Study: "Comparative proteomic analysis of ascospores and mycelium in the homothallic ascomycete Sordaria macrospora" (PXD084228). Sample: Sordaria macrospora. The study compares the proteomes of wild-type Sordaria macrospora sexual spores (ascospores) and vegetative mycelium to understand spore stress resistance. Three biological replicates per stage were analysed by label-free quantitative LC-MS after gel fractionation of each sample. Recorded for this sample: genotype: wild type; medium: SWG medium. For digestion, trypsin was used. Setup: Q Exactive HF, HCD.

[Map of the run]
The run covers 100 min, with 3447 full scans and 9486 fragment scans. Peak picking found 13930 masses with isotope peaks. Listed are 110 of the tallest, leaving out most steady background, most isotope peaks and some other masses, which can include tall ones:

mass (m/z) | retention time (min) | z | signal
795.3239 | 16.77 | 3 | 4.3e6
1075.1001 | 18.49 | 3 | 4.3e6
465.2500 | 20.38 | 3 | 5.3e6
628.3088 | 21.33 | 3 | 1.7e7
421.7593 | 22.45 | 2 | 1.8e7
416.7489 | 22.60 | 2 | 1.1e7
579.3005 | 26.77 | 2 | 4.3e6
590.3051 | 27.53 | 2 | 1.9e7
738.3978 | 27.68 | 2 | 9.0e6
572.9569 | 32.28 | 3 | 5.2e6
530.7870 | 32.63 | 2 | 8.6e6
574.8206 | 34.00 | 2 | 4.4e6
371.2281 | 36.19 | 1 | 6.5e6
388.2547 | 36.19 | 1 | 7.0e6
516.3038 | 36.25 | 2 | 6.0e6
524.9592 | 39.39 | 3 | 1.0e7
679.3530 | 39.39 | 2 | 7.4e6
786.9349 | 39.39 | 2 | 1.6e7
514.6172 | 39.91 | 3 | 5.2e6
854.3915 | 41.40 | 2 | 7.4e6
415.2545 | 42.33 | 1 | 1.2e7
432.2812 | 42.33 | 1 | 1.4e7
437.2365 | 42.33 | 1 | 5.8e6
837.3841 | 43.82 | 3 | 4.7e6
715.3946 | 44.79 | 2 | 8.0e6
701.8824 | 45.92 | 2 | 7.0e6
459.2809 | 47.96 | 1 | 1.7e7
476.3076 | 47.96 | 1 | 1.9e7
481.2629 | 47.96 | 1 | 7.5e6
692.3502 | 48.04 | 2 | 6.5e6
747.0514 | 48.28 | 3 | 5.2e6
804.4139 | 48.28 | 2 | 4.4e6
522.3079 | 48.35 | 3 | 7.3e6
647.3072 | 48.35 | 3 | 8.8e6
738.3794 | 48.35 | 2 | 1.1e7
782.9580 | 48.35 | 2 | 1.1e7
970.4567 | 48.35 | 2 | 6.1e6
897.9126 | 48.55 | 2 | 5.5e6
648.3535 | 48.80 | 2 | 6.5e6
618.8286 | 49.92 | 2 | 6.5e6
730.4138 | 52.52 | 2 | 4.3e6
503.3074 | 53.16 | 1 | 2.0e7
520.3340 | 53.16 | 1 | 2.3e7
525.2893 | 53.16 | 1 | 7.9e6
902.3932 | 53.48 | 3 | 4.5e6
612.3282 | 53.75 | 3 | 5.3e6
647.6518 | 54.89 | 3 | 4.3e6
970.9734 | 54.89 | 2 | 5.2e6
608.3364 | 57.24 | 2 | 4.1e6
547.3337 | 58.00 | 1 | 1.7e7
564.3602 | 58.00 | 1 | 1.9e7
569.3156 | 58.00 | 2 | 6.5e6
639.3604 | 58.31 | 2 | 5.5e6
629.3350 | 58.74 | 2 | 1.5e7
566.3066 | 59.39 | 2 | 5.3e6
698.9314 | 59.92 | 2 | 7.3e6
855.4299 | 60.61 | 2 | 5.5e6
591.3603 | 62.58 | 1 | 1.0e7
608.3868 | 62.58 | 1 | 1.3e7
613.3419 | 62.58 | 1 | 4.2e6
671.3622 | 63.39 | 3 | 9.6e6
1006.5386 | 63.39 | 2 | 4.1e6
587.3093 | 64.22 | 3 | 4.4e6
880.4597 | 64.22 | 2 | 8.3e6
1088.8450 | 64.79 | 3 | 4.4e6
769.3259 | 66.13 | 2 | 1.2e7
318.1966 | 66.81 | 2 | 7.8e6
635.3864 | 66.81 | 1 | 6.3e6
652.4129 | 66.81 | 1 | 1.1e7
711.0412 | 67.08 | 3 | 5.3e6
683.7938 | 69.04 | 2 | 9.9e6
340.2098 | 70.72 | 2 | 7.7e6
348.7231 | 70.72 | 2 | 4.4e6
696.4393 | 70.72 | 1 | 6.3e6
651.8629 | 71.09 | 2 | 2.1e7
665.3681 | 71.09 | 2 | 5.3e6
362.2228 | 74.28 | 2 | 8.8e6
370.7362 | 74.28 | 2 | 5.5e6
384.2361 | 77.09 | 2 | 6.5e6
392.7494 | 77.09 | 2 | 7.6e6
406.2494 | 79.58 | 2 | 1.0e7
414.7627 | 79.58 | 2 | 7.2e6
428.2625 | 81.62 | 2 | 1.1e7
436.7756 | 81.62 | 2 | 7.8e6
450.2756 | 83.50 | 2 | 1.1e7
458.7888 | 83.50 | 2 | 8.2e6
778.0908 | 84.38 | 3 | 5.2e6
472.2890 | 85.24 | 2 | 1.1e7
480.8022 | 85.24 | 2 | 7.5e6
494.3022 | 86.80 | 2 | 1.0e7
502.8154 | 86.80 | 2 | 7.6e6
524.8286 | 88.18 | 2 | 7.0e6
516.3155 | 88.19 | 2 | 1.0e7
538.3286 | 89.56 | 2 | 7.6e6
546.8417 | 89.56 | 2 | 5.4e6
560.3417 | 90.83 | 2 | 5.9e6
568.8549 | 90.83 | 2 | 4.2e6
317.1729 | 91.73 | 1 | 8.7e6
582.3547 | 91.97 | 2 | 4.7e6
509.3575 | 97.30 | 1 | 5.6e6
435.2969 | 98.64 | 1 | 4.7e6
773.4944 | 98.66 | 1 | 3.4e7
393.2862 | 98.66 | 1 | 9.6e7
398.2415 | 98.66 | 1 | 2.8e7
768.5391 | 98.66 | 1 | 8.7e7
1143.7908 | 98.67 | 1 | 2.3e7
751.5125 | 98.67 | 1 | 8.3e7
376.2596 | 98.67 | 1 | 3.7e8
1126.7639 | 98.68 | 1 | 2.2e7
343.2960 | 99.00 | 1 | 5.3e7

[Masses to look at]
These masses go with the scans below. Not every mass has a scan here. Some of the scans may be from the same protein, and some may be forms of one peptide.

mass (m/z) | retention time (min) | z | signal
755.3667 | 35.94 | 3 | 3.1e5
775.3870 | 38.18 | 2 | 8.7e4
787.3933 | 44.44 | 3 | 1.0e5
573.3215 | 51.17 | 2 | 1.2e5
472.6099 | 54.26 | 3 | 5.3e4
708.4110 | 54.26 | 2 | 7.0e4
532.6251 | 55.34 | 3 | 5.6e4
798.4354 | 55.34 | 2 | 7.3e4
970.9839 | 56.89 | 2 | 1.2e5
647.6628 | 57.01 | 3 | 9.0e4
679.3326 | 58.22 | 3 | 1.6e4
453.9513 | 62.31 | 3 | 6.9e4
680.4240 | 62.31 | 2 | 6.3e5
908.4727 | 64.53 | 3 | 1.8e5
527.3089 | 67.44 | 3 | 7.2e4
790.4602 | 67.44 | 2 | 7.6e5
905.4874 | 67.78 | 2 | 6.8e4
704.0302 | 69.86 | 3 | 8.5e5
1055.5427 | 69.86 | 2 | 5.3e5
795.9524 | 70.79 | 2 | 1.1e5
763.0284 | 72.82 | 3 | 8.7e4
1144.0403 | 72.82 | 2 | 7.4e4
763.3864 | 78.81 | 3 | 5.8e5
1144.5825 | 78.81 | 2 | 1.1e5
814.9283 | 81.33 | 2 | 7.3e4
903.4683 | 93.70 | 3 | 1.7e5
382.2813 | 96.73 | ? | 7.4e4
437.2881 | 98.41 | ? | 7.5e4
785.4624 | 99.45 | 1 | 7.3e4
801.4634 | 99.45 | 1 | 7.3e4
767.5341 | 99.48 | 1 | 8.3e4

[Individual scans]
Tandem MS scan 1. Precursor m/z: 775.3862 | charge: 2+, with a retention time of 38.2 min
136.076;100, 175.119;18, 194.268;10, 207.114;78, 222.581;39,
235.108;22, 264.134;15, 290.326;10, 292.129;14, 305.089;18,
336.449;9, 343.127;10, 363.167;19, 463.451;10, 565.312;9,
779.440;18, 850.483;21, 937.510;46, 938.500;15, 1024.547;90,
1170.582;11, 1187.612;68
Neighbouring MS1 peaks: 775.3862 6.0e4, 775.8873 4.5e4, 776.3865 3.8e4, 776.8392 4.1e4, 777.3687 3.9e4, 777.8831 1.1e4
Matched peaks: imm. Y 136.076, y1 175.119, a2 207.114, b2 235.108, internal YQ-CO 264.134, internal YQ 292.129, b3 363.167, y4 565.312, y6 779.440, y7 850.483, y8 937.510, y9 1024.547, y10-NH3 1170.582, y10 1187.612
Call: AYQYSSATLNYIR
Assignment confidence: 99%

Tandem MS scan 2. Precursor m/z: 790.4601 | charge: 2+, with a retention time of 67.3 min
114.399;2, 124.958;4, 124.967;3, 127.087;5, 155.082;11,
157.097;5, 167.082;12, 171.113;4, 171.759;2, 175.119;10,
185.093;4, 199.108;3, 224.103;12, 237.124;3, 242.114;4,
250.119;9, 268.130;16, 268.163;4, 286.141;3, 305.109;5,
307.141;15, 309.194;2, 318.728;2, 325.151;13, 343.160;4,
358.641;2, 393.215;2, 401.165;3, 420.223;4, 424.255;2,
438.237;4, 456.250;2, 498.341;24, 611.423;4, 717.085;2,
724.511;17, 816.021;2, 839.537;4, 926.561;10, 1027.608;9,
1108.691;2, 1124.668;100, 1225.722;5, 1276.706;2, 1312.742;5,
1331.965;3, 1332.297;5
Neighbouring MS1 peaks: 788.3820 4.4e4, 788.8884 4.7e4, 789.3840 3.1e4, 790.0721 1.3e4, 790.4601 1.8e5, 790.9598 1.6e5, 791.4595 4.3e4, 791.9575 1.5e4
Matched peaks: internal GP-CO 127.087, internal GP 155.082, internal PS-CO 157.097, internal PS-H2O 167.082, b2 171.113, y1 175.119, internal PS 185.093, internal TP 199.108, internal GPS-H2O 224.103, internal GPS 242.114, internal PST-H2O 268.130, b3 268.163, internal PST 286.141, internal GPST 343.160, internal PTSD 401.165, b5-H2O 438.237, b5 456.250, y4 498.341, y5 611.423, y6 724.511, y7 839.537, y8 926.561, y9 1027.608, y10 1124.668, y11 1225.722, y12 1312.742
Call: IGPSTPTSDLLPLLR
Assignment confidence: 99%

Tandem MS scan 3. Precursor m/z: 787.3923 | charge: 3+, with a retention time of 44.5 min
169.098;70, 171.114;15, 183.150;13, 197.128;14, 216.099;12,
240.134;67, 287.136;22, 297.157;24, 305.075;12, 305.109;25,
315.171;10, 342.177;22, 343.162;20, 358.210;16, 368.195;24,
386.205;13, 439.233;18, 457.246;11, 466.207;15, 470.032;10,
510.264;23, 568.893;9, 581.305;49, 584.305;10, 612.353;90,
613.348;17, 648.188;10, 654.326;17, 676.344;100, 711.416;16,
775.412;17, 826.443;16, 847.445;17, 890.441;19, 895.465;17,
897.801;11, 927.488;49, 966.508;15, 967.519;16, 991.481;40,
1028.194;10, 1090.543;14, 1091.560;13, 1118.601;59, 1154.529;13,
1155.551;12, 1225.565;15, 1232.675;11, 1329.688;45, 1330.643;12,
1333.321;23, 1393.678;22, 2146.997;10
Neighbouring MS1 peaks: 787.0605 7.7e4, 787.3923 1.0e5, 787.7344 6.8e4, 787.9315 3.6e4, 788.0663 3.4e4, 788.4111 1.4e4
Matched peaks: none made
Call: none found

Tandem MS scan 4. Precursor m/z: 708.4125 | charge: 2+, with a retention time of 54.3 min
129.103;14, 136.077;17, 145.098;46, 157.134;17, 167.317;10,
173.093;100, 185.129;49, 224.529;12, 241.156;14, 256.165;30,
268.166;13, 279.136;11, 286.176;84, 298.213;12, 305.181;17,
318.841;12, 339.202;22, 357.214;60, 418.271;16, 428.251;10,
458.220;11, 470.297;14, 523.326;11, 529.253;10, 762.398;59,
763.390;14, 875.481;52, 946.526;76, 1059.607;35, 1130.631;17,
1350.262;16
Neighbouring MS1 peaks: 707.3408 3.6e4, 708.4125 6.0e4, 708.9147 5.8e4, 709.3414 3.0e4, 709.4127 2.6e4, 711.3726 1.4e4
Matched peaks: y1-H2O 129.103, a2 145.098, internal AL-CO 157.134, b2 173.093, internal AL 185.129, internal ALA 256.165, b3-H2O 268.166, b3 286.176, internal LAL 298.213, y3 305.181, b4-H2O 339.202, b4 357.214, y4 418.271, b5 470.297, b6-H2O 523.326, y7 762.398, y8 875.481, y9 946.526, y10 1059.607, y11 1130.631
Call: TALALAISQELGTK
Assignment confidence: 99%

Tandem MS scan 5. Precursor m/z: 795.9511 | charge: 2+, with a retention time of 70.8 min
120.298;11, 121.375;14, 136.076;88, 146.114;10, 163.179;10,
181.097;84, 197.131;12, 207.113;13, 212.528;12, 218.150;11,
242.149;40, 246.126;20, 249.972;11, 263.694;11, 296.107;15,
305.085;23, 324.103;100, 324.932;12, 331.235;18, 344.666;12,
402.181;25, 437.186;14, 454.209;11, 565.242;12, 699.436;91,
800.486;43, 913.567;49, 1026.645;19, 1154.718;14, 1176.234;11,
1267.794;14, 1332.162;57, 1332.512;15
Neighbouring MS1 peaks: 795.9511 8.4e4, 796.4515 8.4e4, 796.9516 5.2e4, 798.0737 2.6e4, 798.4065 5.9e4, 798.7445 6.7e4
Matched peaks: imm. Y 136.076, y2 218.150, internal LQ 242.149, a2 296.107, b2 324.103, y3 331.235, internal C[Carbamidomethyl]LQ 402.181, b3 437.186, b4 565.242, y7 699.436, y8 800.486, y9 913.567, y10 1026.645, y11 1154.718, y12 1267.794
Call: YC[Carbamidomethyl]LQLLTPASILAK
Assignment confidence: 99%

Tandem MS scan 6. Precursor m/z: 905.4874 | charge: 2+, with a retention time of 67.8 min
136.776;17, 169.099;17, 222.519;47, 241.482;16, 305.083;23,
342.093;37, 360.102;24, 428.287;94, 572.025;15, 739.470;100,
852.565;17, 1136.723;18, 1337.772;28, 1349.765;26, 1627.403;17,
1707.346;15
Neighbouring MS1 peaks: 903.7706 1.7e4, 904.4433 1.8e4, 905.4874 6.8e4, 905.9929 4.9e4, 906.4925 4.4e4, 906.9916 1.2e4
Matched peaks: internal PA 169.099, b3-H2O 342.093, b3 360.102, y4 428.287, y7 739.470, y8 852.565, y11 1136.723, y13 1337.772
Call: EDDISNGLNLPLTPALK
Assignment confidence: 90%

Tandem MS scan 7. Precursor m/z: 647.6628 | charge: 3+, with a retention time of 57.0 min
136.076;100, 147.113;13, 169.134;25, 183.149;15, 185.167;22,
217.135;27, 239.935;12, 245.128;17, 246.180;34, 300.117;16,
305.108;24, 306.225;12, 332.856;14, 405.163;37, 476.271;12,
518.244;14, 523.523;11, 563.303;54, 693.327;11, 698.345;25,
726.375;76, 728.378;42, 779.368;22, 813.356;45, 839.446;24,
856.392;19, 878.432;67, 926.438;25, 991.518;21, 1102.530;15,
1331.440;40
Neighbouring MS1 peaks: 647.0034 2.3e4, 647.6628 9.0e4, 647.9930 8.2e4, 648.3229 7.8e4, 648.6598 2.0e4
Matched peaks: imm. Y 136.076, y1 147.113, a2 183.149, internal PF-CO 217.135, internal PF 245.128, y2 246.180, y4 476.271, b4 518.244, y5 563.303, y6 726.375, b6 728.378, y7 839.446, b10 1102.530
Call: IPFC[Carbamidomethyl]PITGSEIYSTEVK
Assignment confidence: 99%

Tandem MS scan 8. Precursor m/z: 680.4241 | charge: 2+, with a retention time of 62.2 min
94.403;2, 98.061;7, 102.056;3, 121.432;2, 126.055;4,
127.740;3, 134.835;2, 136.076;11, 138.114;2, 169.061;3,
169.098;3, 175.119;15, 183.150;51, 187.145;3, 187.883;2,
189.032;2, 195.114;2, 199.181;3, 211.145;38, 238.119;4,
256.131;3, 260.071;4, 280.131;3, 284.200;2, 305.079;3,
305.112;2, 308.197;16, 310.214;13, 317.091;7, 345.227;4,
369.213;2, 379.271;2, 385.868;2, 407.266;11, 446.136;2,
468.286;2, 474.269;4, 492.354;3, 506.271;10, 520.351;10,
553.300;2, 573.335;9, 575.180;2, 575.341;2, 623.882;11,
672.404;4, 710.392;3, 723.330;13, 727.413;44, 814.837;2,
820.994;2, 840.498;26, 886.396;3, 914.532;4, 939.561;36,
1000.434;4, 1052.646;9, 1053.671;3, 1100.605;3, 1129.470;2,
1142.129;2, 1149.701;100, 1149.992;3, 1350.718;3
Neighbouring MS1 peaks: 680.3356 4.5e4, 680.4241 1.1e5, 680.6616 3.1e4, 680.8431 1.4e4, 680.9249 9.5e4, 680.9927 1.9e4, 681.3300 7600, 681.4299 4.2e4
Matched peaks: imm. E 102.056, y1 175.119, a2 183.150, internal PP 195.114, b2 211.145, b3 308.197, internal PIV 310.214, internal PPIV 407.266, a5 492.354, b5 520.351, internal PNEIV 553.300, y11++ 623.882, y6-NH3 710.392, y6 727.413, y7 840.498, y8 939.561, y9 1052.646, y10 1149.701
Call: LPPIVLPNEIVR
Assignment confidence: 99%

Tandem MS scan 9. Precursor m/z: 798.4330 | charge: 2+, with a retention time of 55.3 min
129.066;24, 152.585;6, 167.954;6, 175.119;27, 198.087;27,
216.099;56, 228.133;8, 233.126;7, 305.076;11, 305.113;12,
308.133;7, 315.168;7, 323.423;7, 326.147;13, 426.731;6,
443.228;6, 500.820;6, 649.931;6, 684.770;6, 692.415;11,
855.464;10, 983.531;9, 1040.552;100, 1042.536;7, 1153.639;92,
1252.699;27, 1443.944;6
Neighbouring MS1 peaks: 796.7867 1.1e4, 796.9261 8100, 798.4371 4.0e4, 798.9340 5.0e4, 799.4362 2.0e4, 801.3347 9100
Matched peaks: b2 129.066, y1 175.119, b3-H2O 198.087, b3 216.099, internal QV 228.133, internal SQV 315.168, b4-H2O 326.147, b5 443.228, y5 692.415, y6 855.464, y7 983.531, y8 1040.552, y9 1153.639, y10 1252.699
Call: GASQVIGQYYQLIR
Assignment confidence: 99%

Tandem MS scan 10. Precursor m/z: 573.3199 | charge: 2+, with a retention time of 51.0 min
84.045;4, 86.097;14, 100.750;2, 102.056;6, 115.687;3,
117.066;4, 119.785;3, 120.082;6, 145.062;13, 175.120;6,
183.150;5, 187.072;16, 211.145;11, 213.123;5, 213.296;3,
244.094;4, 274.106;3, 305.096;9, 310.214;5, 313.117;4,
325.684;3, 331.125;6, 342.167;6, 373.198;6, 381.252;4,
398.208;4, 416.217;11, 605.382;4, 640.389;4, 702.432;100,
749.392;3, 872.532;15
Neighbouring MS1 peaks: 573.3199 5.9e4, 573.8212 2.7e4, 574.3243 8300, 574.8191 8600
Matched peaks: imm. E-H2O 84.045, imm. L/I 86.097, imm. E 102.056, a2 117.066, imm. F 120.082, b2 145.062, y1 175.120, internal LP-CO 183.150, internal GE 187.072, internal LP 211.145, internal GEG 244.094, b3 274.106, internal PLV 310.214, b4-H2O 313.117, b4 331.125, internal GLPL 381.252, y5 605.382, y6 702.432, y8 872.532
Call: SGEGLPLVAFR
Assignment confidence: 99%

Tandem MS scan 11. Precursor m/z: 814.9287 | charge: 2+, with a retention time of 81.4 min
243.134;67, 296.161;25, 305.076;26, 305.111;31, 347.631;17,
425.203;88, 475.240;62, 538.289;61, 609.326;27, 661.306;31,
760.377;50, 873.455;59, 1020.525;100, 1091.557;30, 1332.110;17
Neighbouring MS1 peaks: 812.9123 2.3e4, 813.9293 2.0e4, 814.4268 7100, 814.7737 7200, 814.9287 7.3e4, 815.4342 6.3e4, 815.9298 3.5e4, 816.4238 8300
Matched peaks: internal LE 243.134, b3 296.161, b4 425.203, y3 475.240, b5 538.289, b6 609.326, y5 661.306, y6 760.377, y7 873.455, y8 1020.525, y9 1091.557
Call: [Gln->pyro-Glu]-QALELAFLVADHYR
Assignment confidence: 99%

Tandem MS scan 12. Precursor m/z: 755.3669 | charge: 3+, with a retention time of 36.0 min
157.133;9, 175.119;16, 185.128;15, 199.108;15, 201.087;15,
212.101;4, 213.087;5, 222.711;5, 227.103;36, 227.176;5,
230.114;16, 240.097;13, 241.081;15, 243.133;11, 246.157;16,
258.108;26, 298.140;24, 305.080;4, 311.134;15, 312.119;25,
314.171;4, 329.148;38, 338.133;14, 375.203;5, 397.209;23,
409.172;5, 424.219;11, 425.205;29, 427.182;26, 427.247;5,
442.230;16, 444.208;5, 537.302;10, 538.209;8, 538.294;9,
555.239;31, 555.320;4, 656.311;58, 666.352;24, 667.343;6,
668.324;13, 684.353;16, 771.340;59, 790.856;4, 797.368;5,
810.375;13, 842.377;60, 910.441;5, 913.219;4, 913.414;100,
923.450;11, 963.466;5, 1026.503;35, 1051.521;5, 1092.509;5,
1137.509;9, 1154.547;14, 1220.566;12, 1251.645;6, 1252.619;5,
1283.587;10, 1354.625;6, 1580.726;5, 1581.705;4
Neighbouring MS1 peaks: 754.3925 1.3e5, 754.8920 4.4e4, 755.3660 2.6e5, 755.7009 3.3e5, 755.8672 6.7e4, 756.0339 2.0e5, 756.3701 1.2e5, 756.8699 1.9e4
Matched peaks: internal AL-CO 157.133, y1 175.119, internal AL 185.128, internal EP-CO 199.108, internal EA 201.087, internal EP 227.103, internal LL 227.176, a2 230.114, b2-H2O 240.097, b2-NH3 241.081, internal LE 243.133, y2 246.157, b2 258.108, internal PEA 298.140, b3-H2O 311.134, b3-NH3 312.119, internal EAL 314.171, b3 329.148, y3 375.203, b4-H2O 424.219, b4-NH3 425.205, internal EPEA 427.182, b4 442.230, b5-H2O 537.302, b5-NH3 538.294, internal PEAEQ 555.239, b5 555.320, y6 656.311, b6-H2O 666.352, b6-NH3 667.343, internal PEAEQI 668.324, b6 684.353, y7 771.340, y15++ 790.856, y8 842.377, b8 910.441, y9 913.414, b9-H2O 963.466, y10 1026.503, b10-H2O 1092.509, y11-NH3 1137.509, y11 1154.547, b11-H2O 1220.566, y12 1283.587, y13 1354.625, y15 1580.726
Call: QEALLEPEAEQIAAN[Deamidated]GSHEAR
Assignment confidence: 99%

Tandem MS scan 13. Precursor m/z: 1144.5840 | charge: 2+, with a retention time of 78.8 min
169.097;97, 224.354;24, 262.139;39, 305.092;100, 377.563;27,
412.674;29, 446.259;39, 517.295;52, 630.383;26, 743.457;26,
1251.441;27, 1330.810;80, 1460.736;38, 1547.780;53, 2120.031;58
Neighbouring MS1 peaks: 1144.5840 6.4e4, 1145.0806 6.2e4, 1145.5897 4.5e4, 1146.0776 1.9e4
Matched peaks: b2 169.097, y2 262.139, y4 446.259, y5 517.295, y6 630.383, y7 743.457, y14 1460.736, y15 1547.780, y21 2120.031
Call: APPTTTTASSDDLATDILAALDK
Assignment confidence: 90%

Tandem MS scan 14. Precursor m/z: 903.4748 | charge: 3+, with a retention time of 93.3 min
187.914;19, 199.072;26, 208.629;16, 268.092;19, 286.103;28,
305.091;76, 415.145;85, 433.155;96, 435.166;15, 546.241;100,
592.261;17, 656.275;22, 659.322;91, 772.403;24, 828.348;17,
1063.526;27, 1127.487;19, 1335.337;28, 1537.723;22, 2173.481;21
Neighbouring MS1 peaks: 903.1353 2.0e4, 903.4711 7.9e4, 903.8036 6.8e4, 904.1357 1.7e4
Matched peaks: none made
Call: no reliable match

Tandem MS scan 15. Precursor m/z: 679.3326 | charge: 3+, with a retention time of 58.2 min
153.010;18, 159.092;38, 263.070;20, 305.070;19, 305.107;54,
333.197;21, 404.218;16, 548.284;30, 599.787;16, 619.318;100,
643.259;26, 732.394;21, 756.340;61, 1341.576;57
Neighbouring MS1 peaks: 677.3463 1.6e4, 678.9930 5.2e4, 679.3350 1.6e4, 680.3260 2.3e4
Matched peaks: imm. W 159.092, internal DM[Oxidation] 263.070, y2 333.197, y5 548.284, y6 619.318, internal PEEATD 643.259, y7 732.394, b7 756.340
Call: IPEEATDLTADM[Oxidation]IASGAWK picked at isotope +1
Assignment confidence: 90%

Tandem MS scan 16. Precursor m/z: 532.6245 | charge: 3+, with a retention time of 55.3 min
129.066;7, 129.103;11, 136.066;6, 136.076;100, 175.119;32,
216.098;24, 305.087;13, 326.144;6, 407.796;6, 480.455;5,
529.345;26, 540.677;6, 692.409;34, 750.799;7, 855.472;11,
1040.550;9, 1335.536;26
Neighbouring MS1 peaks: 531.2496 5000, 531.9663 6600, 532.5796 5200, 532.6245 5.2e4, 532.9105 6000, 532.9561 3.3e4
Same neutral mass as scan 9, in a different charge state and at about the same time. The peaks in common include that scan's b2, b3, y1, y5, y6 and y8.
Matched peaks: b2 129.066, imm. Y 136.076, y1 175.119, b3 216.098, b4-H2O 326.144, y4 529.345, y5 692.409, y6 855.472, y8 1040.550
Call: GASQVIGQYYQLIR
Assignment confidence: 99%

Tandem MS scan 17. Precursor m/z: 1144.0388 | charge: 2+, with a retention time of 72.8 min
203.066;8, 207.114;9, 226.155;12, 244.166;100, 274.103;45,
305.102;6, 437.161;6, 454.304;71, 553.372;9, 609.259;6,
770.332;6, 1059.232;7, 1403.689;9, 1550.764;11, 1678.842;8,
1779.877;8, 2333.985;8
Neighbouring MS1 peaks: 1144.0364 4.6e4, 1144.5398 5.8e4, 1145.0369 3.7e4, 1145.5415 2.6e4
Matched peaks: b2 203.066, y2-H2O 226.155, y2 244.166, b3 274.103, b4 437.161, y4 454.304, y5 553.372, b6 609.259, y14 1678.842, y15 1779.877
Call: SDAYATEFDLEAEEYVPIPK
Assignment confidence: 90%

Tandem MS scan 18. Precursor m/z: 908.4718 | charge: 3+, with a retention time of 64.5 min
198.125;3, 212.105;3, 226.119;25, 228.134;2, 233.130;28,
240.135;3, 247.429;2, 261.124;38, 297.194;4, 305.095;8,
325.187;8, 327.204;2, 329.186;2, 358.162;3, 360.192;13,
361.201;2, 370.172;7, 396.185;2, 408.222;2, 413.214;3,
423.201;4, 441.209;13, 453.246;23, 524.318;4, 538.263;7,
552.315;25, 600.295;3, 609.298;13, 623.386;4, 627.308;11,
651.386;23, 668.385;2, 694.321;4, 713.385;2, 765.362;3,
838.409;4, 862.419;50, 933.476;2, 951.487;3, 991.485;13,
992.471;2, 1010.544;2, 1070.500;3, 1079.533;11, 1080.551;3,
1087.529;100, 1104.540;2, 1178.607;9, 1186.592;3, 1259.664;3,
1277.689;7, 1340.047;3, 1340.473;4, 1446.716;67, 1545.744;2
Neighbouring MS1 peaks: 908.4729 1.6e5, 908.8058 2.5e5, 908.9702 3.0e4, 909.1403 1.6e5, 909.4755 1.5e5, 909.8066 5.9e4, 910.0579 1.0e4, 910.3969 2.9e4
Matched peaks: internal PQ-CO 198.125, internal GGP 212.105, internal PQ 226.119, internal QV 228.134, internal PY-CO 233.130, internal PAA 240.135, internal PY 261.124, internal VPQ 325.187, internal QVV 327.204, internal VPY 360.192, b5 370.172, a6 413.214, b6-H2O 423.201, b6 441.209, internal PGGLQ 453.246, internal PGGLQV 552.315, b8-H2O 609.298, b8 627.308, y7 694.321, y8 765.362, b11 838.409, y9 862.419, b12-H2O 933.476, b12 951.487, y11-NH3 1070.500, b13 1079.533, y11 1087.529, b14 1178.607, y12 1186.592, b15-H2O 1259.664, b15 1277.689, y14 1446.716
Call: SGGPAASVPGGLQVVPYVPQPAGGSFGNR
Assignment confidence: 90%

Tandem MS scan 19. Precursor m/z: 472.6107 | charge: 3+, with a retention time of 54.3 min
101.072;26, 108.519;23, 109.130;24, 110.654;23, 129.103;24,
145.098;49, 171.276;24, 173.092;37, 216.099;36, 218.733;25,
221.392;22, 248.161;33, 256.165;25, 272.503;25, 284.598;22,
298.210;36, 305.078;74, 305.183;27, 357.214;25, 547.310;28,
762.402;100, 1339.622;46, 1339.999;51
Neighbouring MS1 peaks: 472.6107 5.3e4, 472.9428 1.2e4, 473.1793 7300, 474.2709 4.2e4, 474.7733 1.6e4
The same neutral mass as scan 4, at another charge and at about the same time. Recurring here: scan 4's b2, b4, y3 and y7.
Matched peaks: imm. Q 101.072, y1-H2O 129.103, a2 145.098, b2 173.092, y2 248.161, internal ALA 256.165, y3 305.183, b4 357.214, y5 547.310, y7 762.402
Call: TALALAISQELGTK
Assignment confidence: 90%

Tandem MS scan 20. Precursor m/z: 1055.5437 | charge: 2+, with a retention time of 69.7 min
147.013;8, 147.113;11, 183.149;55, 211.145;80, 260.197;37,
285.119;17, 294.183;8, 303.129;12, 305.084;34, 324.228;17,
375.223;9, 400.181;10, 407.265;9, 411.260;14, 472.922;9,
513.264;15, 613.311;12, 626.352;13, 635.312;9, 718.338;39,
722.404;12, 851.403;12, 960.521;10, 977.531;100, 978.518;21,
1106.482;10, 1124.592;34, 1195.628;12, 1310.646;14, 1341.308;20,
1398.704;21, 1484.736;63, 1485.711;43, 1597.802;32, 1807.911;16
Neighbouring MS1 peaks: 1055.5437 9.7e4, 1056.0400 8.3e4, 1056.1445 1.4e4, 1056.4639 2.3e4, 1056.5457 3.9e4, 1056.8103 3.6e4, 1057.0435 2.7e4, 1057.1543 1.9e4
Matched peaks: y1 147.113, internal PL-CO 183.149, internal PL 211.145, y2 260.197, b3-H2O 285.119, b3 303.129, internal PLL 324.228, y3 375.223, b4 400.181, internal PLLS 411.260, b5 513.264, b6 626.352, y6 722.404, y9 977.531, y10 1124.592, y11 1195.628, y12 1310.646, y14 1484.736, y15 1597.802
Call: SSQPLLSSDAFPSATFVDLK
Assignment confidence: 99%

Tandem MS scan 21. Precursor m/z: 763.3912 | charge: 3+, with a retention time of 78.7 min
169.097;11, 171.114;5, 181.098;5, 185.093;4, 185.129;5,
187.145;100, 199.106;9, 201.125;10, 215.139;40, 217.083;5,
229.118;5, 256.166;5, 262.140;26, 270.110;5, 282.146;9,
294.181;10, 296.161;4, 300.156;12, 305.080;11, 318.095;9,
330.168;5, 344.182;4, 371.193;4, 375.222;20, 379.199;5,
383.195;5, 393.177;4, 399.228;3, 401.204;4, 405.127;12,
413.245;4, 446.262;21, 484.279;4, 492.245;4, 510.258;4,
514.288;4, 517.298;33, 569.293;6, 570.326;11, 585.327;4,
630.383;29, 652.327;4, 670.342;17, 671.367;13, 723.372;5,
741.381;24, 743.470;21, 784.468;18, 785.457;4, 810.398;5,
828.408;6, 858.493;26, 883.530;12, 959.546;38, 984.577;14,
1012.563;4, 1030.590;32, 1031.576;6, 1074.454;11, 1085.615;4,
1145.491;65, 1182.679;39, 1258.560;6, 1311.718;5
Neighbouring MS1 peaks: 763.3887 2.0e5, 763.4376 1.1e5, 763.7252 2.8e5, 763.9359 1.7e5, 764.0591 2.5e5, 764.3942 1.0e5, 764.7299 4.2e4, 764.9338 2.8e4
The same neutral mass as scan 13, at another charge and at about the same time. Recurring here: that scan's b2, y2, y4, y5, y6 and y7.
Matched peaks: b2 169.097, internal PT-CO 171.114, internal PT-H2O 181.098, internal LA 185.129, internal PT 199.106, internal DL-CO 201.125, internal TD 217.083, internal DL 229.118, internal LAA 256.166, y2 262.140, internal PTT-H2O 282.146, internal PPT 296.161, internal PTT 300.156, internal SDD 318.095, internal TDI 330.168, internal AALD 371.193, y3 375.222, internal PTTT 401.204, internal SSDD 405.127, y4 446.262, y5 517.298, b6 569.293, y6 630.383, b7-H2O 652.327, b7 670.342, b8-H2O 723.372, b8 741.381, y7 743.470, b9-H2O 810.398, b9 828.408, y8 858.493, y9 959.546, y10-H2O 1012.563, y10 1030.590, b12 1145.491
Call: APPTTTTASSDDLATDILAALDK
Assignment confidence: 99%
Apparently also in the isolation window: TLEPTTVLTYLFK (2+), giving b2 215.139, y2 294.181, b3 344.182, y4 570.326, y7 883.530, y8 984.577, y10 1182.679, y11 1311.718

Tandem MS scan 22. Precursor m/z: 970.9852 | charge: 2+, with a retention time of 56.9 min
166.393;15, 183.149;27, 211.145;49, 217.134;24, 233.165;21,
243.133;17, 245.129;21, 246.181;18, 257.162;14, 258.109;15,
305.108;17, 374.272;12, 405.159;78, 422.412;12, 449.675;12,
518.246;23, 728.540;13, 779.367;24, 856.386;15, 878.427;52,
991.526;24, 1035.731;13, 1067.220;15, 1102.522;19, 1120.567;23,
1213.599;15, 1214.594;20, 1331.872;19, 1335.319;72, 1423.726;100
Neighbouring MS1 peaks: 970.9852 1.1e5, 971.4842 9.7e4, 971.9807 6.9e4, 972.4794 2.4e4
The same neutral mass as scan 7, at another charge and at about the same time. Shared peaks include scan 7's b4, b10 and y2.
Matched peaks: a2 183.149, b2 211.145, y2 246.181, internal PFC[Carbamidomethyl] 405.159, b4 518.246, b10 1102.522, y11 1213.599, y11 isotope 1214.594, y13 1423.726
Call: IPFC[Carbamidomethyl]PITGSEIYSTEVK
Assignment confidence: 90%

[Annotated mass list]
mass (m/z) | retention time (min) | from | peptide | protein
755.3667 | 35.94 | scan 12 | QEALLEPEAEQIAAN[Deamidated]GSHEAR | Phenylalanine--tRNA ligase alpha subunit (A0A8S8ZH54)
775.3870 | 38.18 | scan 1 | AYQYSSATLNYIR | Phospho-2-dehydro-3-deoxyheptonate aldolase (A0A8S8ZV66)
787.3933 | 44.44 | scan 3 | no label | -
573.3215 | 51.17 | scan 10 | SGEGLPLVAFR | Glutamate decarboxylase (A0A8S8ZNC3)
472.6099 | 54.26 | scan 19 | TALALAISQELGTK | RuvB-like helicase (A0A8S8ZS99)
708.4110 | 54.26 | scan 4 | TALALAISQELGTK | RuvB-like helicase (A0A8S8ZS99)
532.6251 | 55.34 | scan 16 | GASQVIGQYYQLIR | Glutamate decarboxylase (A0A8S8ZNC3)
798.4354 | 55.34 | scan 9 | GASQVIGQYYQLIR | Glutamate decarboxylase (A0A8S8ZNC3)
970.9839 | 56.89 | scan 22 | IPFC[Carbamidomethyl]PITGSEIYSTEVK | RuvB-like helicase (A0A8S8ZS99)
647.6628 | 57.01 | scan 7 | IPFC[Carbamidomethyl]PITGSEIYSTEVK | RuvB-like helicase (A0A8S8ZS99)
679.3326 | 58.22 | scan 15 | IPEEATDLTADM[Oxidation]IASGAWK picked at isotope +1 | Phenylalanine--tRNA ligase alpha subunit (A0A8S8ZH54)
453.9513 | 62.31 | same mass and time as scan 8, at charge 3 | LPPIVLPNEIVR | Phospho-2-dehydro-3-deoxyheptonate aldolase (A0A8S8ZV66)
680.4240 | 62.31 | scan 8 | LPPIVLPNEIVR | Phospho-2-dehydro-3-deoxyheptonate aldolase (A0A8S8ZV66)
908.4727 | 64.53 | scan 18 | SGGPAASVPGGLQVVPYVPQPAGGSFGNR | K Homology domain-containing protein (A0A8S8ZYY1)
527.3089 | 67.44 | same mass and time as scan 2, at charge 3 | IGPSTPTSDLLPLLR | Phospho-2-dehydro-3-deoxyheptonate aldolase (A0A8S8ZV66)
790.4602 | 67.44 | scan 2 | IGPSTPTSDLLPLLR | Phospho-2-dehydro-3-deoxyheptonate aldolase (A0A8S8ZV66)
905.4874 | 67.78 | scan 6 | EDDISNGLNLPLTPALK | Glutamate decarboxylase (A0A8S8ZNC3)
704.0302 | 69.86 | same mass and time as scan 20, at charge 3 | SSQPLLSSDAFPSATFVDLK | Phenylalanine--tRNA ligase alpha subunit (A0A8S8ZH54)
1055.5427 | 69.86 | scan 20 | SSQPLLSSDAFPSATFVDLK | Phenylalanine--tRNA ligase alpha subunit (A0A8S8ZH54)
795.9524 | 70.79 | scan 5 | YC[Carbamidomethyl]LQLLTPASILAK | RuvB-like helicase (A0A8S8ZS99)
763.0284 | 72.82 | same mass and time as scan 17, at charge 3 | SDAYATEFDLEAEEYVPIPK | RuvB-like helicase (A0A8S8ZS99)
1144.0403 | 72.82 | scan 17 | SDAYATEFDLEAEEYVPIPK | RuvB-like helicase (A0A8S8ZS99)
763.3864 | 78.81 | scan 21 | APPTTTTASSDDLATDILAALDK | Phenylalanine--tRNA ligase alpha subunit (A0A8S8ZH54)
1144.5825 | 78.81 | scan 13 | APPTTTTASSDDLATDILAALDK | Phenylalanine--tRNA ligase alpha subunit (A0A8S8ZH54)
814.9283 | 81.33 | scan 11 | [Gln->pyro-Glu]-QALELAFLVADHYR | Phospho-2-dehydro-3-deoxyheptonate aldolase (A0A8S8ZV66)
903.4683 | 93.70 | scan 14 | no label | -
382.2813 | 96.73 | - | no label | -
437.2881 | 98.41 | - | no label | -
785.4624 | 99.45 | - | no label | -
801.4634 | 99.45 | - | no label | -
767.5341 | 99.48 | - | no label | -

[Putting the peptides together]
- Scans 1, 2, 8 and 11: 4 peptides of Phospho-2-dehydro-3-deoxyheptonate aldolase (SMACR_04834, A0A8S8ZV66). These scans cover residues 44-55, 162-174, 309-323 and 452-465 of its 478 residues.
- Scans 4, 5, 7, 17, 19 and 22: 4 peptides of RuvB-like helicase (SMACR_12785, A0A8S8ZS99). These scans cover residues 78-108, 207-226 and 406-419 of its 458 residues.
- Scans 6, 9, 10 and 16: 3 peptides of Glutamate decarboxylase (SMACR_12755, A0A8S8ZNC3). These scans cover residues 10-26, 345-358 and 394-404 of its 674 residues.
- Scans 12, 13, 15, 20 and 21: 4 peptides of Phenylalanine--tRNA ligase alpha subunit (SMACR_09396, A0A8S8ZH54). These scans cover residues 2-44, 64-84 and 191-209 of its 520 residues.